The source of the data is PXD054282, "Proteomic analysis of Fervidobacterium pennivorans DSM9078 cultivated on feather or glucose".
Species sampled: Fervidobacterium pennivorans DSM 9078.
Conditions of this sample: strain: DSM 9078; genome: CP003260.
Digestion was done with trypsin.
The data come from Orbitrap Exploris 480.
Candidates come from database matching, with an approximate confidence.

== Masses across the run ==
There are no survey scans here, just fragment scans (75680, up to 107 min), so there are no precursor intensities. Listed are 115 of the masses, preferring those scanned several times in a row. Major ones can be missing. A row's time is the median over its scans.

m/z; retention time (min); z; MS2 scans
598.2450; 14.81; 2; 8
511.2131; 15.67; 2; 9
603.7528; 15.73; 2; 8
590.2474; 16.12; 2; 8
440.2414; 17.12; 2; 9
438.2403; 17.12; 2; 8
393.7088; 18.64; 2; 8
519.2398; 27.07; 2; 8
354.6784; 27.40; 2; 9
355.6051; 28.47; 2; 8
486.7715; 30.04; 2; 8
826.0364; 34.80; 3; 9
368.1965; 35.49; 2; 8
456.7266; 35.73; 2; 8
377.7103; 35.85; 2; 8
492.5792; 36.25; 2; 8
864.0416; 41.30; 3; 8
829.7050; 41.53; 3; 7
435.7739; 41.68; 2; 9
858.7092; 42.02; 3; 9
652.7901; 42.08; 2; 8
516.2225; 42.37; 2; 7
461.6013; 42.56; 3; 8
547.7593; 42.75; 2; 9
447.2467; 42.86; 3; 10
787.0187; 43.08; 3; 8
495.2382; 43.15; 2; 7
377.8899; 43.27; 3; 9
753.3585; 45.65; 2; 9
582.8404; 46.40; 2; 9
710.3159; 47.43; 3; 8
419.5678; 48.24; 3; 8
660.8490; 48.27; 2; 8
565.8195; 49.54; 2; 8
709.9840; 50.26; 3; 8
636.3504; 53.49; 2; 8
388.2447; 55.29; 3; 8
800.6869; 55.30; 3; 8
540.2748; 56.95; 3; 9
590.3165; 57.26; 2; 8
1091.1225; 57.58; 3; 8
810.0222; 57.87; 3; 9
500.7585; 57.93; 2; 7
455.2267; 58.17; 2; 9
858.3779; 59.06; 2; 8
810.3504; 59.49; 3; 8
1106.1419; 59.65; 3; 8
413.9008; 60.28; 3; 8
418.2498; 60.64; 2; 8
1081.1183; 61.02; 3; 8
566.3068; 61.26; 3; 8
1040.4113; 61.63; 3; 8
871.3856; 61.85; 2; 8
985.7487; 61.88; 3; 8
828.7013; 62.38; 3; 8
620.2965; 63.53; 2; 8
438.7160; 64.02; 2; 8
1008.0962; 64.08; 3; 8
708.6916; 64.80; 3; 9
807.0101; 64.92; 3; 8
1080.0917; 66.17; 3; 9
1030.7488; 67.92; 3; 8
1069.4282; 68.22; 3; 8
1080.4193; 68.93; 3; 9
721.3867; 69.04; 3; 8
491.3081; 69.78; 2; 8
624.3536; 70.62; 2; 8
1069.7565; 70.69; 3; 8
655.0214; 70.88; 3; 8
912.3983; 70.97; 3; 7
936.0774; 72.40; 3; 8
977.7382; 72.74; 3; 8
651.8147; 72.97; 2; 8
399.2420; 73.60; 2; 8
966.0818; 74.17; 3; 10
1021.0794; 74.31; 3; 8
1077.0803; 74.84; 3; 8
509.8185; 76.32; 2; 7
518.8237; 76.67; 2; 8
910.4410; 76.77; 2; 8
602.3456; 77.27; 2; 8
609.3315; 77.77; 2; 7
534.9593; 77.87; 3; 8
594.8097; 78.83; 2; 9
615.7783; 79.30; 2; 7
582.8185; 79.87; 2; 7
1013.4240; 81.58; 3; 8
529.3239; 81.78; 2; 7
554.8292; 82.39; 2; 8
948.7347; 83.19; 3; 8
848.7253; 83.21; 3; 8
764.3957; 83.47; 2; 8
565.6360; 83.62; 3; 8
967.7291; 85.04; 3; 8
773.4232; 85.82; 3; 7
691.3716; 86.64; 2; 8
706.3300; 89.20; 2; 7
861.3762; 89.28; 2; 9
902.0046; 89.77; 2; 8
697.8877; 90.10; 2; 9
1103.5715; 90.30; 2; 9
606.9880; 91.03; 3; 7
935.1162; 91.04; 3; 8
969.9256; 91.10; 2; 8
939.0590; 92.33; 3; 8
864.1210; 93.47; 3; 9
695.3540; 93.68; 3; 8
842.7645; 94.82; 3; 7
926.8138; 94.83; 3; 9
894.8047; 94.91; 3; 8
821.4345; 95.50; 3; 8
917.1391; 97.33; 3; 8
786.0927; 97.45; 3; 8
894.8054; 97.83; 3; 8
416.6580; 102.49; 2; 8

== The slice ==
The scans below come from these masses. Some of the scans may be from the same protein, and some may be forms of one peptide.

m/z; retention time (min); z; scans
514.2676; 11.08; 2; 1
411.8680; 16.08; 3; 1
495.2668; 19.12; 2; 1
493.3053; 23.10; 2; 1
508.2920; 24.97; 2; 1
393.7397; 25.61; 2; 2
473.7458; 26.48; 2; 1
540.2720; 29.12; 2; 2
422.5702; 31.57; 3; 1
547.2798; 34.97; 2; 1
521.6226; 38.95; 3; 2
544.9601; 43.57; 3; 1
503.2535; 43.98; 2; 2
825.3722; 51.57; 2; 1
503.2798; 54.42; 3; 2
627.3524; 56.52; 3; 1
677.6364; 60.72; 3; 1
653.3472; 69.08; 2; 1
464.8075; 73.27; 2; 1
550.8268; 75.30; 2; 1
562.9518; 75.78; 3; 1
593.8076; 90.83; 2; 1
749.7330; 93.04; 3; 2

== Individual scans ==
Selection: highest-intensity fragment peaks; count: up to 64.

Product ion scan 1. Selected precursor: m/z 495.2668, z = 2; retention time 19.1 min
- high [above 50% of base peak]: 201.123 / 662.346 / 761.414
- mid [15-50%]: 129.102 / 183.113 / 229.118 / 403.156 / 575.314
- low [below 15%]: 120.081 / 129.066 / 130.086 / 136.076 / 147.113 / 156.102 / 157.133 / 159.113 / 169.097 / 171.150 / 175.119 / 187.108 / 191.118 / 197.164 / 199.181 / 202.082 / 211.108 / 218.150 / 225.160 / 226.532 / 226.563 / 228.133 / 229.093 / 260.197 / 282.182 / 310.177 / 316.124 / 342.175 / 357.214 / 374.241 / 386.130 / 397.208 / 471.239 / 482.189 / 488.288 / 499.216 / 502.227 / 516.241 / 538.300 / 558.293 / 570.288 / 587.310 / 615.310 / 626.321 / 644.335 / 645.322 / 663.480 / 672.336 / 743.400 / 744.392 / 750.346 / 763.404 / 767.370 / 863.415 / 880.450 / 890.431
Assigned peaks:
- y1+, 147.113
- y2+, 260.197
- y3+, 374.241
- y4+, 488.288
- y5+, 575.314
- y6+, 662.346
- y7+, 761.414
- b2+, 229.118
- y1-H2O+, 129.102
- y1-NH3+, 130.086
- y3-NH3+, 357.214
- y5-NH3+, 558.293
- y6-H2O+, 644.335
- y6-NH3+, 645.322
- y7-H2O+, 743.400
- y7-NH3+, 744.392
- b2-H2O+, 211.108
- b3-H2O+, 310.177
- b4-H2O+, 397.208
- a2+, 201.123
- internal VS-CO, 159.113
- internal VS-H2O, 169.097
- internal VS, 187.108
- internal SN, 202.082
- internal NI, 228.133
- internal NN, 229.093
- internal SNN, 316.124
- internal NNI, 342.175
- internal SSNN, 403.156
Possible identities:
1) EVVSSNNIK 99%

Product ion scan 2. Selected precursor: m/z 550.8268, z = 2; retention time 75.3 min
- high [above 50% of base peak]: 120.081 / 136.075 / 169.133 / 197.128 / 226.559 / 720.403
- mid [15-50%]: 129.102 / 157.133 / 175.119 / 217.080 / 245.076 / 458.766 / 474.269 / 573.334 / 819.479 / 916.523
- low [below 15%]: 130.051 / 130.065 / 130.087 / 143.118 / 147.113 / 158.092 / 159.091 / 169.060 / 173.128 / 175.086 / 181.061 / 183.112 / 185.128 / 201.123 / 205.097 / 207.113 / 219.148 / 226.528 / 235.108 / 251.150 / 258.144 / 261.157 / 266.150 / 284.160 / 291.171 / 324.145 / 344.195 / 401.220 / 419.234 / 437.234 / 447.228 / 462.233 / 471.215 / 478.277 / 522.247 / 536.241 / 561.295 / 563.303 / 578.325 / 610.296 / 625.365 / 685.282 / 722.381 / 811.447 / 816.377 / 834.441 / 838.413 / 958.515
Assigned peaks:
- y1+, 175.119
- y4+, 474.269
- y5+, 573.334
- y6+, 720.403
- y7+, 819.479
- y8+, 916.523
- y8++, 458.766
- b2+, 185.128
- y1-NH3+, 158.092
- a2+, 157.133
- internal PVF, 344.195
- immonium F, 120.081
Possible identities:
1) IAPVFVALDR 99%

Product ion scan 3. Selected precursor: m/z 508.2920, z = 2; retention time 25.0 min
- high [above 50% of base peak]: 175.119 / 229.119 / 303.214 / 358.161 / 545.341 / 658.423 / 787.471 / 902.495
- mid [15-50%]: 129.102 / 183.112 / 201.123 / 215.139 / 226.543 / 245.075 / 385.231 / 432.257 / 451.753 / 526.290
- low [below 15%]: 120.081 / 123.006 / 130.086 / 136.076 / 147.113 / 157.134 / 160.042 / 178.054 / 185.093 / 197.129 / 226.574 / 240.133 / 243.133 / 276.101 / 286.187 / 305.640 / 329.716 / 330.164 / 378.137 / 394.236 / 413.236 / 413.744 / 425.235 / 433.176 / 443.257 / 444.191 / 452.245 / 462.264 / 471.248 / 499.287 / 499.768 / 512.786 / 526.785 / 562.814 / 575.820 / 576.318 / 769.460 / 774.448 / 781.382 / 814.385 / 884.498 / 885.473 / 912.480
Assigned peaks:
- y1+, 175.119
- y2+, 303.214
- y3+, 432.257
- y4+, 545.341
- y5+, 658.423
- y5++, 329.716
- y6+, 787.471
- y6++, 394.236
- y7+, 902.495
- y7++, 451.753
- b2+, 229.119
- b3+, 358.161
- b4+, 471.248
- y2-NH3+, 286.187
- y6-H2O+, 769.460
- y6-H2O++, 385.231
- y7-NH3+, 885.473
- a2+, 201.123
- a3+, 330.164
- p-H2O++, 499.287
- internal EI-CO, 215.139
- internal EI, 243.133
- internal DE, 245.075
Possible identities:
1) LDEIIEKR 99%

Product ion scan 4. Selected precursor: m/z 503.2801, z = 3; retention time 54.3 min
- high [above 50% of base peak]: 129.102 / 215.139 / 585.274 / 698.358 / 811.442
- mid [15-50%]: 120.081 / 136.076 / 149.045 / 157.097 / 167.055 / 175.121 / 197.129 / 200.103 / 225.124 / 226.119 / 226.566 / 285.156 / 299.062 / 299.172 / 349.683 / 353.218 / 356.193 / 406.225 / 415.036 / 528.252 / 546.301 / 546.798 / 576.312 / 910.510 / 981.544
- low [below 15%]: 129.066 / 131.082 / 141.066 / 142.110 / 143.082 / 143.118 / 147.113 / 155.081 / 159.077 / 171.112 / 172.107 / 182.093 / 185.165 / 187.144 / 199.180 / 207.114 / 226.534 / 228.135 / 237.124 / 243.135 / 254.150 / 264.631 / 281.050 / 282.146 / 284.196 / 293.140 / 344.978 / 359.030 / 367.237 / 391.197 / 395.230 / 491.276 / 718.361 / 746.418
Assigned peaks:
- y1+, 175.121
- y3+, 391.197
- y4+, 528.252
- y4++, 264.631
- y5+, 585.274
- y5++, 293.140
- y6+, 698.358
- y6++, 349.683
- y7+, 811.442
- y7++, 406.225
- y8+, 910.510
- y9+, 981.544
- y9++, 491.276
- b2+, 243.135
- y10-H2O++, 546.301
- y10-NH3++, 546.798
- b2-H2O+, 225.124
- b3-H2O+, 282.146
- a2+, 215.139
- internal GV-CO, 129.102
- internal LG-CO, 143.118
- internal GV, 157.097
- internal LG, 171.112
- internal QA-CO, 172.107
- internal QA, 200.103
- internal VQ, 228.135
- internal AVI, 284.196
- internal GVQ, 285.156
- internal VQA, 299.172
- internal GVQA, 356.193
Possible identities:
1) ELGVQAVIIGHSER 99%

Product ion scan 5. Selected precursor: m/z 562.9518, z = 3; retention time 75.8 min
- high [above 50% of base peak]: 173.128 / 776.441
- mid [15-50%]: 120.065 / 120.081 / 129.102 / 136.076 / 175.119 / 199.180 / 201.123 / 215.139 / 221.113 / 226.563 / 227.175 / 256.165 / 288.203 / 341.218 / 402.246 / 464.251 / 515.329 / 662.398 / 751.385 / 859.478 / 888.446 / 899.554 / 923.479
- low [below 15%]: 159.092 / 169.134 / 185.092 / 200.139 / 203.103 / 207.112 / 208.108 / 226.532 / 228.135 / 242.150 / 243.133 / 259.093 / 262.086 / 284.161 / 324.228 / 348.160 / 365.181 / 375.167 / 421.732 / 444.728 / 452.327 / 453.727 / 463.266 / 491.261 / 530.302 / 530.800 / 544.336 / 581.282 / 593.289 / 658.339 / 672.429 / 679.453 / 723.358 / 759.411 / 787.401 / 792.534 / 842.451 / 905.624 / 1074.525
Assigned peaks:
- y1+, 175.119
- y4+, 581.282
- y6+, 751.385
- y7+, 888.446
- y7++, 444.728
- y8+, 1074.525
- y10++, 658.339
- b2+, 243.133
- y9-NH3++, 593.289
- a2+, 215.139
- immonium Y, 136.076
- immonium W, 159.092
Possible identities:
1) IEEIQWHGIYWGR 99%

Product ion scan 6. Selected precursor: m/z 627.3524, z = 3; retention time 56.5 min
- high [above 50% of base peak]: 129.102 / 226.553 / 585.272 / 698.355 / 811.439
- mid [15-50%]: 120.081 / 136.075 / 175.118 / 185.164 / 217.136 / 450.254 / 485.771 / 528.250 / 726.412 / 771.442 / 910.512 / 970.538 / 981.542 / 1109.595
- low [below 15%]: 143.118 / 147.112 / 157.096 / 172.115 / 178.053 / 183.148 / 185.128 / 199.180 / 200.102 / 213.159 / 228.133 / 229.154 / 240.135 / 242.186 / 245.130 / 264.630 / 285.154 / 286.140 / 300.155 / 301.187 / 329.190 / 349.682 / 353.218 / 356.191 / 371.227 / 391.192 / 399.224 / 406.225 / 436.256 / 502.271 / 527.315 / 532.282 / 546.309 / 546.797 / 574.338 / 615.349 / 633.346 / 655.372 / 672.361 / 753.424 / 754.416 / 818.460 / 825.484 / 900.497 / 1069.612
Compared with scan 4, the neutral mass is about 372.22 Da heavier. Recurring here: that scan's y4++, y5+, y6+, y6++, y7+, y7++, y8+ and y9+. Moved by the same mass: that scan's b2+ to 615.349 (b5+ here).
Assigned peaks:
- y1+, 175.118
- y3+, 391.192
- y4+, 528.250
- y4++, 264.630
- y5+, 585.272
- y6+, 698.355
- y6++, 349.682
- y7+, 811.439
- y7++, 406.225
- y8+, 910.512
- y9+, 981.542
- y10+, 1109.595
- y12++, 633.346
- y14++, 754.416
- y15++, 818.460
- b2+, 245.130
- b4+, 502.271
- b5+, 615.349
- b7+, 771.442
- b8++, 450.254
- b9+, 970.538
- b9++, 485.771
- b10+, 1069.612
- y10-NH3++, 546.797
- b7-H2O+, 753.424
- a2+, 217.136
- internal GV-CO, 129.102
- internal GV, 157.096
- internal VI-CO, 185.164
- internal QA, 200.102
- internal VI, 213.159
- internal VQ, 228.133
- internal LK, 242.186
- internal GVQ, 285.154
- internal ELG, 300.155
- internal LKE-H2O, 353.218
- internal GVQA, 356.191
- internal LKE, 371.227
- internal ELGV, 399.224
Possible identities:
1) MLKELGVQAVIIGHSER 99%

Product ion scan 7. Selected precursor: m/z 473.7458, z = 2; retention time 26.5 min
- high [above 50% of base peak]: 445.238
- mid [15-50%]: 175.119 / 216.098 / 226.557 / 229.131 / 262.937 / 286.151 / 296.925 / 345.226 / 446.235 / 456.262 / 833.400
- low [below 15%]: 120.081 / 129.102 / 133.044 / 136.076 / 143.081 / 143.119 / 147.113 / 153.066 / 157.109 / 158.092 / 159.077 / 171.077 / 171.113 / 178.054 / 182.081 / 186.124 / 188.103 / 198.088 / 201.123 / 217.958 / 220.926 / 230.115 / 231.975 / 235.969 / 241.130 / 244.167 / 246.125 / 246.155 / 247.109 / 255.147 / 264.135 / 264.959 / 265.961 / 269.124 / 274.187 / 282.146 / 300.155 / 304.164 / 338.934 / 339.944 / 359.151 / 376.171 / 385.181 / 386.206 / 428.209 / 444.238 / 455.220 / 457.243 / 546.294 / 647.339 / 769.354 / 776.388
Assigned peaks:
- y1+, 175.119
- y2+, 304.164
- y4+, 546.294
- y5+, 647.339
- y6+, 776.388
- y7+, 833.400
- b2+, 171.113
- b3+, 300.155
- y1-H2O+, 157.109
- y1-NH3+, 158.092
- y2-H2O+, 286.151
- b3-H2O+, 282.146
- a2+, 143.119
Possible identities:
1) IGETLEER 99%

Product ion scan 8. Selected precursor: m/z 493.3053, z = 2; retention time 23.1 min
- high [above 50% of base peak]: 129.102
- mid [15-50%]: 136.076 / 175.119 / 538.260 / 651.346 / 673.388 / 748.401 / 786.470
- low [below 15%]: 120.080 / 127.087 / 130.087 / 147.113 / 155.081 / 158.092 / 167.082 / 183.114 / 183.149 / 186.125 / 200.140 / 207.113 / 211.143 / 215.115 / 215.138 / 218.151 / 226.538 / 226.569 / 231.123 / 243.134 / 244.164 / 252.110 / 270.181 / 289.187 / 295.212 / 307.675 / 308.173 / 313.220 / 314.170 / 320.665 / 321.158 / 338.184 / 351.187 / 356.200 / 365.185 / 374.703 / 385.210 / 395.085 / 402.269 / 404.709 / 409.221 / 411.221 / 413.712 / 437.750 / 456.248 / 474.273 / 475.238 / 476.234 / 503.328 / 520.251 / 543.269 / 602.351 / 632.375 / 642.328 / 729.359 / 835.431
Assigned peaks:
- y1+, 147.113
- y2+, 218.151
- y3+, 289.187
- y4+, 402.269
- y6+, 602.351
- y7+, 673.388
- y8+, 786.470
- b2+, 200.140
- b3+, 313.220
- y1-H2O+, 129.102
- y1-NH3+, 130.087
- b2-NH3+, 183.114
- b3-H2O+, 295.212
Possible identities:
1) AKLAAELAAK 99%
Likely co-fragmented peptide: YKHNVSPIEAYR [z=3] - y1+ 175.119, y2+ 338.184, y3+ 409.221, y4+ 538.260, b4+ 543.269, y5+ 651.346, y6+ 748.401, y7+ 835.431

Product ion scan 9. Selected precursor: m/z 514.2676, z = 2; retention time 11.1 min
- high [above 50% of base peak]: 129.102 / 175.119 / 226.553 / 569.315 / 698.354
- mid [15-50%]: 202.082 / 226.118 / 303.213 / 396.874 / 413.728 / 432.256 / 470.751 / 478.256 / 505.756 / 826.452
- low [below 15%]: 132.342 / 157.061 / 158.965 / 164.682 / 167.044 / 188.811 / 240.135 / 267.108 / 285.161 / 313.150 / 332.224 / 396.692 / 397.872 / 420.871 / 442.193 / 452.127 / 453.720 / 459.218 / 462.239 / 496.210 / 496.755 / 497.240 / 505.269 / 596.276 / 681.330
Assigned peaks:
- y1+, 175.119
- y2+, 303.213
- y3+, 432.256
- y4+, 569.315
- y4++, 285.161
- y5+, 698.354
- y6+, 826.452
- y6++, 413.728
- y7++, 470.751
- b2+, 202.082
- b4+, 459.218
- b5+, 596.276
- y5-NH3+, 681.330
- y7-NH3++, 462.239
- b3-NH3+, 313.150
- b4-NH3+, 442.193
- p-NH3++, 505.756
- internal EH, 267.108
Possible identities:
1) SNKEHEKR 99%

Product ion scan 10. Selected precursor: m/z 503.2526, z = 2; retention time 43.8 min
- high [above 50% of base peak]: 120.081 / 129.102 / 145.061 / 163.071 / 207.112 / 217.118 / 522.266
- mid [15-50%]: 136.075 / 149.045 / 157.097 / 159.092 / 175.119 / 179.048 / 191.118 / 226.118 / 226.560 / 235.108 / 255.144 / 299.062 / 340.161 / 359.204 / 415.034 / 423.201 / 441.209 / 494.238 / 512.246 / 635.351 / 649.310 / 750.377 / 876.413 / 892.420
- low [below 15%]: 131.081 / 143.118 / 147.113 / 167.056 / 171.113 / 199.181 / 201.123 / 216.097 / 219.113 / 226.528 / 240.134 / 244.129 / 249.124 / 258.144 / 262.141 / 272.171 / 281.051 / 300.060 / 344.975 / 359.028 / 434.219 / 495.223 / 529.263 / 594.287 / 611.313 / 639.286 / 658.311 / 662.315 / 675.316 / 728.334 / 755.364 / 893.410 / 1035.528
Assigned peaks:
- y1+, 175.119
- y3+, 434.219
- y5+, 649.310
- y7+, 892.420
- b2+, 171.113
- a2+, 143.118
- immonium W, 159.092
Possible identities:
1) LGWSQMQR 65%

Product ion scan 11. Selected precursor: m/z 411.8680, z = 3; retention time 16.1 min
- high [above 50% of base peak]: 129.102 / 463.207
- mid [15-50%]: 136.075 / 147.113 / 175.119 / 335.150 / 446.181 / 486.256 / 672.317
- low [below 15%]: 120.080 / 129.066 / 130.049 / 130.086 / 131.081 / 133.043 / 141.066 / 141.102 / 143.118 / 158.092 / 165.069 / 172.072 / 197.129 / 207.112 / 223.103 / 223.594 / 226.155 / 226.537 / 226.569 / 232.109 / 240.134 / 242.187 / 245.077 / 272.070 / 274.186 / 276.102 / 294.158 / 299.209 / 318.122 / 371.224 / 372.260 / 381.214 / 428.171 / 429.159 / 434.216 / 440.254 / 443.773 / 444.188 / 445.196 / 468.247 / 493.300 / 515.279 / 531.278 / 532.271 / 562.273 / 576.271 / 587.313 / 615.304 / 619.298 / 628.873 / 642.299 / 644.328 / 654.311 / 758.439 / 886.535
Assigned peaks:
- y1+, 175.119
- y2+, 335.150
- y3+, 463.207
- y3++, 232.109
- y4+, 562.273
- y5+, 619.298
- b2+, 242.187
- b3+, 371.224
- b4+, 486.256
- b5+, 615.304
- b6+, 672.317
- y1-NH3+, 158.092
- y2-NH3+, 318.122
- y3-H2O+, 445.196
- y3-NH3+, 446.181
- y3-NH3++, 223.594
- b4-H2O+, 468.247
- b6-H2O+, 654.311
- a6+, 644.328
- internal ED, 245.077
- immonium C(cam), 133.043
Possible identities:
1) KLEDEGVQC[+57.0215]R 99%

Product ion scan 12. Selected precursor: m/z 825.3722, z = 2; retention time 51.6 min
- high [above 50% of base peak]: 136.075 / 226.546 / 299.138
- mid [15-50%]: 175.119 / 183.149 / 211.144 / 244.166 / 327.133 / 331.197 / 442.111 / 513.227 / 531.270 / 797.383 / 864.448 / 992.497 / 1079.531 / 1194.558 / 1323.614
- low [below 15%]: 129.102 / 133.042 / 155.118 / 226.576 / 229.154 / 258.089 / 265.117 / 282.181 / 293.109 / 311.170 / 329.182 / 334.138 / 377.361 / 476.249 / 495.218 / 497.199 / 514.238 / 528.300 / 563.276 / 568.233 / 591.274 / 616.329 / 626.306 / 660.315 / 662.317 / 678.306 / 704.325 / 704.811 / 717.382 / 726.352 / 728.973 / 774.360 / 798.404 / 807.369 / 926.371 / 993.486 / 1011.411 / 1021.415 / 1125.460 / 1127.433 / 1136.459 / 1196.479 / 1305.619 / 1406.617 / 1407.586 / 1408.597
Assigned peaks:
- y2+, 244.166
- y3+, 331.197
- y6+, 616.329
- y7+, 717.382
- y8+, 864.448
- y10+, 992.497
- y11+, 1079.531
- y12+, 1194.558
- y13+, 1323.614
- y13++, 662.317
- b2+, 327.133
- y1-H2O+, 129.102
- y11-H2O++, 531.270
- y13-H2O+, 1305.619
- a2+, 299.138
- immonium Y, 136.075
Possible identities:
1) YYEDSGAFTGEVSPK 99%

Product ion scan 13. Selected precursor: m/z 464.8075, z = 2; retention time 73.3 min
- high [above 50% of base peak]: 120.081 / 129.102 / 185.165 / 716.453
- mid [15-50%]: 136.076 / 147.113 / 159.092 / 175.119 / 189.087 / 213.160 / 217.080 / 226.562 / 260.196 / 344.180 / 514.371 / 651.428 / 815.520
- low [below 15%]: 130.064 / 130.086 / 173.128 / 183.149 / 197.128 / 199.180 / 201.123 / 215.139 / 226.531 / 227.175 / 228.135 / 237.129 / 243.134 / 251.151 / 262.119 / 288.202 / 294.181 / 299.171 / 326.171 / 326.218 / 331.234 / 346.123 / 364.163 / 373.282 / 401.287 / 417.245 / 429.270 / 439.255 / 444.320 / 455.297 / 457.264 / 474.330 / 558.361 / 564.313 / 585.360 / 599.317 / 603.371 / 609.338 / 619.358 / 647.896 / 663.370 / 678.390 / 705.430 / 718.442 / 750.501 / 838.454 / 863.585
Assigned peaks:
- y1+, 147.113
- y2+, 260.196
- y3+, 373.282
- y4+, 474.330
- y5+, 603.371
- y6+, 716.453
- y7+, 815.520
- b2+, 213.160
- y1-H2O+, 129.102
- y1-NH3+, 130.086
- y5-H2O+, 585.360
- a2+, 185.165
- internal LET-H2O, 326.171
- internal LET, 344.180
- internal LETL, 457.264
Possible identities:
1) IVLETLLK 99%

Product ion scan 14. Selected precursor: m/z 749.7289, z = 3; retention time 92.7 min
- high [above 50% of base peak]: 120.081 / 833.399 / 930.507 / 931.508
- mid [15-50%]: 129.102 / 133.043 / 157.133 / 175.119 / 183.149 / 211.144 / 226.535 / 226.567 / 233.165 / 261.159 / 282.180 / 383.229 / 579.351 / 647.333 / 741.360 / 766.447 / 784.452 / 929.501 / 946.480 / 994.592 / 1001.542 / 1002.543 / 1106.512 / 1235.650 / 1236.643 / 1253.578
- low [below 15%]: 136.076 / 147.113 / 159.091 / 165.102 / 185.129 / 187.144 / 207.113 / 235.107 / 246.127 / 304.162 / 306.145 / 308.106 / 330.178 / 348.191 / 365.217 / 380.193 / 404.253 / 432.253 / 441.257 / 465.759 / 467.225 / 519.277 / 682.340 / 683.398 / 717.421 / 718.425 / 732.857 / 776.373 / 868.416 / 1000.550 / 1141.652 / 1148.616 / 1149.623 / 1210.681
Compared with scan 7, the neutral mass is about 1300.69 Da heavier. Recurring here: scan 7's y1+, y2+, y5+, y6+ and y7+.
Assigned peaks:
- y1+, 175.119
- y2+, 304.162
- y5+, 647.333
- y6+, 776.373
- y7+, 833.399
- y8+, 946.480
- y9+, 1106.512
- y10+, 1253.578
- b8+, 784.452
- b9++, 441.257
- b10+, 994.592
- b11+, 1141.652
- b8-H2O+, 766.447
- b9-H2O++, 432.253
- immonium F, 120.081
- immonium C(cam), 133.043
Possible identities:
1) KALAEGLTPIFC[+57.0215]IGETLEER 99%

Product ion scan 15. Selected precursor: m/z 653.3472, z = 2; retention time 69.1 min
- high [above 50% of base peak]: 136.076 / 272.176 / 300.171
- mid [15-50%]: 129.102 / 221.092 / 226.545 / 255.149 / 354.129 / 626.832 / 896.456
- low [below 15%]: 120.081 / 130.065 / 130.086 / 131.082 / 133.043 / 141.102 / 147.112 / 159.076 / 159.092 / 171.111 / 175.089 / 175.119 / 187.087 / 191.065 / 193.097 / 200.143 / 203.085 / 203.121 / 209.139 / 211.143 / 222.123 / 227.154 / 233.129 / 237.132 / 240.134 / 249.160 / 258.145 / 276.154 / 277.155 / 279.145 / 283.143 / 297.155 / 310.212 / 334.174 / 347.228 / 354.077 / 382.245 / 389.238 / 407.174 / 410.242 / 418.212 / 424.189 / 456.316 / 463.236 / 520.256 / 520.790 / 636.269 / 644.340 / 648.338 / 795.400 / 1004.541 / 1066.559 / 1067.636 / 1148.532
Assigned peaks:
- y1+, 147.112
- y2+, 276.154
- y3+, 389.238
- y5+, 648.338
- y6+, 795.400
- y7+, 896.456
- y9+, 1066.559
- b2+, 240.134
- b3+, 297.155
- b4+, 410.242
- y1-H2O+, 129.102
- y1-NH3+, 130.086
- y2-H2O+, 258.145
- b2-H2O+, 222.123
- b3-H2O+, 279.145
- a4+, 382.245
- p-H2O++, 644.340
- immonium F, 120.081
- immonium C(cam), 133.043
Possible identities:
1) [-17.0265]-QKGLTFC[+57.0215]VLEK 99%

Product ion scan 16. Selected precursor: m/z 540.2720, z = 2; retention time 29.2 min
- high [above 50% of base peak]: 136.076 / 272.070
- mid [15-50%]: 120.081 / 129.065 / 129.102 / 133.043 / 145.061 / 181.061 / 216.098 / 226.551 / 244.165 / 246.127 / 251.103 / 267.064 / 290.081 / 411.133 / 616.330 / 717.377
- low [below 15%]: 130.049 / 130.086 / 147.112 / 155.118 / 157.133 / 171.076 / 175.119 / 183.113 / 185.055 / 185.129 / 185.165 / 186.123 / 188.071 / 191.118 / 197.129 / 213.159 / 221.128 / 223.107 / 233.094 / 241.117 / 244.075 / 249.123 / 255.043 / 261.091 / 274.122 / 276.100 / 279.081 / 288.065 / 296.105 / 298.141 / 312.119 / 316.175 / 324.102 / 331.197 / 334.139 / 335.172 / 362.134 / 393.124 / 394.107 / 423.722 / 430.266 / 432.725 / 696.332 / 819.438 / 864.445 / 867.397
Relative to scan 12, the neutral mass is about 570.20 Da lighter. Shared peaks include scan 12's y2+, y3+, y6+, y7+ and y8+.
Assigned peaks:
- y1+, 147.112
- y2+, 244.165
- y3+, 331.197
- y4+, 430.266
- y6+, 616.330
- y7+, 717.377
- y8+, 864.445
- y8++, 432.725
- b2+, 145.061
- b3+, 216.098
- y1-H2O+, 129.102
- y1-NH3+, 130.086
- y8-H2O++, 423.722
- immonium F, 120.081
Possible identities:
1) SGAFTGEVSPK 99%

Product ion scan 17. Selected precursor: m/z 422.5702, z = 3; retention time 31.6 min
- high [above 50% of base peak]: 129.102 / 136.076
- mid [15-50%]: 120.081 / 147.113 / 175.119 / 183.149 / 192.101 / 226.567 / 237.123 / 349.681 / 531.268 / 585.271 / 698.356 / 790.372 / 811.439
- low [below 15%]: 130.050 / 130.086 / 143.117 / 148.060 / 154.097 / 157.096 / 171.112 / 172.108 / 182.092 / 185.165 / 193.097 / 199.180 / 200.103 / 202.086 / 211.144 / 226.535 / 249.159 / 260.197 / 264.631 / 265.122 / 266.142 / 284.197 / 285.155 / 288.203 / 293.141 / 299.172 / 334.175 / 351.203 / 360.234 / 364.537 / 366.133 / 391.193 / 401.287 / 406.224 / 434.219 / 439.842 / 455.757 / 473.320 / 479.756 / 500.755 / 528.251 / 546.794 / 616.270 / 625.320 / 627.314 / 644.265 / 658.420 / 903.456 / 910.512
Relative to scan 4, this peptide measures about 242.13 Da lighter. Recurring here: that scan's y4++, y5+, y5++, y6+, y6++, y7+, y7++ and y8+.
Assigned peaks:
- y1+, 175.119
- y3+, 391.193
- y4+, 528.251
- y4++, 264.631
- y5+, 585.271
- y5++, 293.141
- y6+, 698.356
- y6++, 349.681
- y7+, 811.439
- y7++, 406.224
- y8+, 910.512
- y8++, 455.757
- b2+, 157.096
- b3+, 285.155
- y10-NH3++, 546.794
- a2+, 129.102
- internal AVI, 284.197
- internal VQA, 299.172
Possible identities:
1) GVQAVIIGHSER 99%

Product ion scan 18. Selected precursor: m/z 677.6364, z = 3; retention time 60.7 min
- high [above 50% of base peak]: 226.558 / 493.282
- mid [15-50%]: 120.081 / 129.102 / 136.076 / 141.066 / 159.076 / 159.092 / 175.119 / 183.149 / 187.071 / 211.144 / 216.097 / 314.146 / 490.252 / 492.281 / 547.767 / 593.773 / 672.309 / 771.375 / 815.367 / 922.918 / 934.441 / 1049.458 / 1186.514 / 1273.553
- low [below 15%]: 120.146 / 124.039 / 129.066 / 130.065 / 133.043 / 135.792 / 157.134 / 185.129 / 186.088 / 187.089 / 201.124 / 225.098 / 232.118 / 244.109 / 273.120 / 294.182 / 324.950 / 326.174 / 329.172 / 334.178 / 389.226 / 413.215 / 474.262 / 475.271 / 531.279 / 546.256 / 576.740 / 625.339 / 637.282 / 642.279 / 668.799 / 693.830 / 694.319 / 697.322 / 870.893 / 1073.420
Assigned peaks:
- y1+, 175.119
- y5+, 672.309
- y6+, 771.375
- y7+, 934.441
- y8+, 1049.458
- y9+, 1186.514
- y9++, 593.773
- y10+, 1273.553
- y10++, 637.282
- y11++, 693.830
- y13++, 815.367
- y15++, 922.918
- b2+, 187.071
- y14-NH3++, 870.893
- a2+, 159.076
- internal SQG, 273.120
- immonium Y, 136.076
- immonium W, 159.092
Possible identities:
1) GESQGWLSHDYVGYNYR 99%

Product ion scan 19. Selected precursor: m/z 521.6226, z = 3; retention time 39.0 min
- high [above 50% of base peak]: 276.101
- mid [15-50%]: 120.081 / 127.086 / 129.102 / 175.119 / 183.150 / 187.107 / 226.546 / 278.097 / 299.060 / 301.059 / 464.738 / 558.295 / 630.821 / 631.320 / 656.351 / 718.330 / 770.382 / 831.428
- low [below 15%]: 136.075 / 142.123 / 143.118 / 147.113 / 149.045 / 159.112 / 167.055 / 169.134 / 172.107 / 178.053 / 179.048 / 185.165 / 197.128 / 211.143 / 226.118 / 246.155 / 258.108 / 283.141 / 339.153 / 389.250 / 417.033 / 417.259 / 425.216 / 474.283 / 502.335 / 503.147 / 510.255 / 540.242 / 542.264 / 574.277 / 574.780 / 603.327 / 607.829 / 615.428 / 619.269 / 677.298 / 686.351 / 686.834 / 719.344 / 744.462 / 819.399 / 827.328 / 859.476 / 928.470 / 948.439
Assigned peaks:
- y1+, 147.113
- y3+, 389.250
- y4+, 502.335
- y6+, 744.462
- y7+, 859.476
- b3+, 417.259
- b4+, 474.283
- b5+, 603.327
- b7+, 819.399
- b8+, 948.439
- y1-H2O+, 129.102
- b2-NH3++, 127.086
- immonium F, 120.081
Possible identities:
1) RIFGETDELINKK 99%

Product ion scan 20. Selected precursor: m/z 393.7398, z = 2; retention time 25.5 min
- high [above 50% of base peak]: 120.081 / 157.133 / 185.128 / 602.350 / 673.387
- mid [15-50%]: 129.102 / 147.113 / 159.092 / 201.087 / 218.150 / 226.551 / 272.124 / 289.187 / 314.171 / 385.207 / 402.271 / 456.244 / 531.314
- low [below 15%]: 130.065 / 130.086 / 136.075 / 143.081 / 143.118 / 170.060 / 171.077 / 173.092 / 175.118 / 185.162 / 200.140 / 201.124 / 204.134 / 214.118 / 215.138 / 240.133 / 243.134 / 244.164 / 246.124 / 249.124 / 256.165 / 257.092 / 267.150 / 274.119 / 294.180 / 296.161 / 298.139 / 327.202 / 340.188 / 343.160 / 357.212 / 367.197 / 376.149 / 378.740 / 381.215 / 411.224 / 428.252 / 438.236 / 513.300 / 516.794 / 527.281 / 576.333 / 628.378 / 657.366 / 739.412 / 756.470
Against scan 8, the neutral mass is about 199.13 Da lighter. Shared peaks include that scan's y1+, y2+, y3+, y4+, y6+ and y7+.
Assigned peaks:
- y1+, 147.113
- y2+, 218.150
- y3+, 289.187
- y4+, 402.271
- y5+, 531.314
- y6+, 602.350
- y7+, 673.387
- b2+, 185.128
- b3+, 256.165
- b4+, 385.207
- y1-H2O+, 129.102
- y1-NH3+, 130.086
- y2-H2O+, 200.140
- y2-NH3+, 201.124
- y5-H2O+, 513.300
- b4-H2O+, 367.197
- a2+, 157.133
- a4+, 357.212
- internal AA, 143.081
- internal AE-CO, 173.092
- internal AE, 201.087
- internal EL-CO, 215.138
- internal EL, 243.134
- internal AAE, 272.124
- internal AEL-H2O, 296.161
- internal AEL, 314.171
Possible identities:
1) LAAELAAK 99%

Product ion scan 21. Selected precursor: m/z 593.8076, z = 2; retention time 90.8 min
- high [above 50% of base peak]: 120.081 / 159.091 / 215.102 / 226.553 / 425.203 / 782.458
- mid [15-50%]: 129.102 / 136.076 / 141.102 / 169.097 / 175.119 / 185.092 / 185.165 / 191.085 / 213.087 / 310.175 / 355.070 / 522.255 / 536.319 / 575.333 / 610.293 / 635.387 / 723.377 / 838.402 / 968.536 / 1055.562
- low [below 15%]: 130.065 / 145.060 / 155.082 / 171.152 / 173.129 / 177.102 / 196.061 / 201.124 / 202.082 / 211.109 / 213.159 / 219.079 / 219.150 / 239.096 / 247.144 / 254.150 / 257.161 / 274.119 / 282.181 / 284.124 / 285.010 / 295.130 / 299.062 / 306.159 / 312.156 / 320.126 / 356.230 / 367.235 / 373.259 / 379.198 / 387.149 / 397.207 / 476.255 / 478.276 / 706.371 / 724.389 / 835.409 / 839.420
Assigned peaks:
- y1+, 175.119
- y3+, 373.259
- y4+, 536.319
- y5+, 635.387
- y6+, 782.458
- y7+, 968.536
- y8+, 1055.562
- b2+, 219.079
- y2-NH3+, 257.161
- y3-NH3+, 356.230
- y7-NH3++, 476.255
- b3-H2O+, 387.149
- a2+, 191.085
- immonium F, 120.081
- immonium Y, 136.076
- immonium W, 159.091
Possible identities:
1) MSWFVYVVR 99%

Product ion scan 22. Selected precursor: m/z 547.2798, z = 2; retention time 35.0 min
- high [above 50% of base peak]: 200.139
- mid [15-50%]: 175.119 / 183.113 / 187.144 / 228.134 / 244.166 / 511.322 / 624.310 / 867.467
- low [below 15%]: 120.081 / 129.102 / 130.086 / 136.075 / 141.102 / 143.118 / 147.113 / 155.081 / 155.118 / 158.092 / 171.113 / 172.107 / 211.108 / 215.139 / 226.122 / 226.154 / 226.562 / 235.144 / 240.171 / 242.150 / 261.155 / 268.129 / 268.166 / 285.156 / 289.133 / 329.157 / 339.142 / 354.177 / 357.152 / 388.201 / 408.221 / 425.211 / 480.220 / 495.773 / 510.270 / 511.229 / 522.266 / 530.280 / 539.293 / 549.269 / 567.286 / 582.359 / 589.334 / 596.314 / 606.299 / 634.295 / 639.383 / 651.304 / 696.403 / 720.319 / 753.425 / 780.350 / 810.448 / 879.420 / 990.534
Assigned peaks:
- y1+, 147.113
- y2+, 261.155
- y3+, 408.221
- y4+, 522.266
- y5+, 651.304
- y6+, 780.350
- y7+, 879.420
- b2+, 215.139
- y1-H2O+, 129.102
- y1-NH3+, 130.086
- a2+, 187.144
- immonium F, 120.081
Possible identities:
1) TIVEENFNK 90%
Likely co-fragmented peptide: NLGGGGGAPGIPK [z=2] - b2+ 228.134, y2+ 244.166, b3+ 285.156, y5+ 511.322, y6+ 582.359, y7+ 639.383, y8+ 696.403, y9+ 753.425, y10+ 810.448, y11+ 867.467

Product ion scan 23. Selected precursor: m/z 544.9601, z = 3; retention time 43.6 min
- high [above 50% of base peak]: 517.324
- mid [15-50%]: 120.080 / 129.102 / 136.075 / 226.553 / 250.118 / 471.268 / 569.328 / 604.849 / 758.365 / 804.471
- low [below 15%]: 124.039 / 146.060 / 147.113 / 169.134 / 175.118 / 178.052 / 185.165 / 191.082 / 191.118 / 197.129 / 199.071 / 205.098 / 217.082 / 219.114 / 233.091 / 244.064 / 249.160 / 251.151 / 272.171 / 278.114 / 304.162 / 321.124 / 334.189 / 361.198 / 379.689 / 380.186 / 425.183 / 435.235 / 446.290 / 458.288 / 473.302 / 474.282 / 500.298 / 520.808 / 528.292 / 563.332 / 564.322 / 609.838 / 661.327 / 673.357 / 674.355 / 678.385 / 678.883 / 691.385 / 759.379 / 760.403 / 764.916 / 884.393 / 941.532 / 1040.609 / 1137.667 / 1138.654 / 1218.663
Assigned peaks:
- y1+, 175.118
- y3+, 435.235
- y4+, 563.332
- y5+, 691.385
- y6+, 804.471
- y7+, 941.532
- y7++, 471.268
- y8+, 1040.609
- y8++, 520.808
- y9+, 1137.667
- y9++, 569.328
- y10++, 604.849
- y11++, 678.385
- b2+, 278.114
- b3+, 425.183
- y5-NH3+, 674.355
- a2+, 250.118
- internal PV-CO, 169.134
- internal FA-CO, 191.118
- internal PV, 197.129
- internal FA, 219.114
- internal HL, 251.151
- internal PVH, 334.189
- immonium F, 120.080
- immonium Y, 136.075
- y11++ 13C, 678.883
Possible identities:
1) NYFAPVHLQKPYR 99%

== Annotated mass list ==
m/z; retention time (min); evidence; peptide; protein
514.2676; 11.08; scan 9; SNKEHEKR; a variant or close relative of PLP-dependent enzyme possibly involved in cell wall biogenesis (H9UA46)
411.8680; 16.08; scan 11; KLEDEGVQC[+57.0215]R; PLP-dependent enzyme possibly involved in cell wall biogenesis (H9UA46)
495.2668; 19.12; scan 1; EVVSSNNIK; tpiA
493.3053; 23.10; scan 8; AKLAAELAAK; Large-conductance mechanosensitive channel (H9UDZ3)
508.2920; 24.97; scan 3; LDEIIEKR; PLP-dependent enzyme possibly involved in cell wall biogenesis (H9UA46)
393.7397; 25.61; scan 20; LAAELAAK; Large-conductance mechanosensitive channel (H9UDZ3)
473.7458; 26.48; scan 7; IGETLEER; tpiA
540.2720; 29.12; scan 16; SGAFTGEVSPK; tpiA
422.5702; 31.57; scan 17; GVQAVIIGHSER; tpiA
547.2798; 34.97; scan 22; TIVEENFNK; PLP-dependent enzyme possibly involved in cell wall biogenesis (H9UA46)
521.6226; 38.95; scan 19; RIFGETDELINKK; tpiA
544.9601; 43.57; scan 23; NYFAPVHLQKPYR; PLP-dependent enzyme possibly involved in cell wall biogenesis (H9UA46)
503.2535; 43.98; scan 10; LGWSQMQR (uncertain); PLP-dependent enzyme possibly involved in cell wall biogenesis (H9UA46), if the peptide is right
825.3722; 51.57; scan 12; YYEDSGAFTGEVSPK; tpiA
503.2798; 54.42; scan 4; ELGVQAVIIGHSER; tpiA
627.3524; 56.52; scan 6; MLKELGVQAVIIGHSER; tpiA
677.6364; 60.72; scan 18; GESQGWLSHDYVGYNYR; PLP-dependent enzyme possibly involved in cell wall biogenesis (H9UA46)
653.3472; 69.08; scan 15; [-17.0265]-QKGLTFC[+57.0215]VLEK; tpiA
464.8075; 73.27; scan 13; IVLETLLK; PLP-dependent enzyme possibly involved in cell wall biogenesis (H9UA46)
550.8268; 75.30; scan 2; IAPVFVALDR; tpiA
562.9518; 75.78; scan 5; IEEIQWHGIYWGR; Large-conductance mechanosensitive channel (H9UDZ3)
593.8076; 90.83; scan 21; MSWFVYVVR; PLP-dependent enzyme possibly involved in cell wall biogenesis (H9UA46)
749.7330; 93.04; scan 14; KALAEGLTPIFC[+57.0215]IGETLEER; tpiA

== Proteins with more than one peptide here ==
- Scans 1, 2, 4, 6, 7, 12, 14, 15, 16, 17 and 19: 11 peptides of Triosephosphate isomerase (tpiA, H9UA75). These scans cover residues 29-38, 41-49, 56-87, 89-101 and 104-134 of its 243 residues.
- Scans 3, 9, 11, 13, 18, 21, 22 and 23: 8 peptides of PLP-dependent enzyme possibly involved in cell wall biogenesis (Ferpe_0240, H9UA46) or of its close relatives. Scan 10 may belong here too.
- Scans 5, 8 and 20: 3 peptides of Large-conductance mechanosensitive channel (Ferpe_1678, H9UDZ3). These scans cover residues 59-71 and 100-109 of its 120 residues.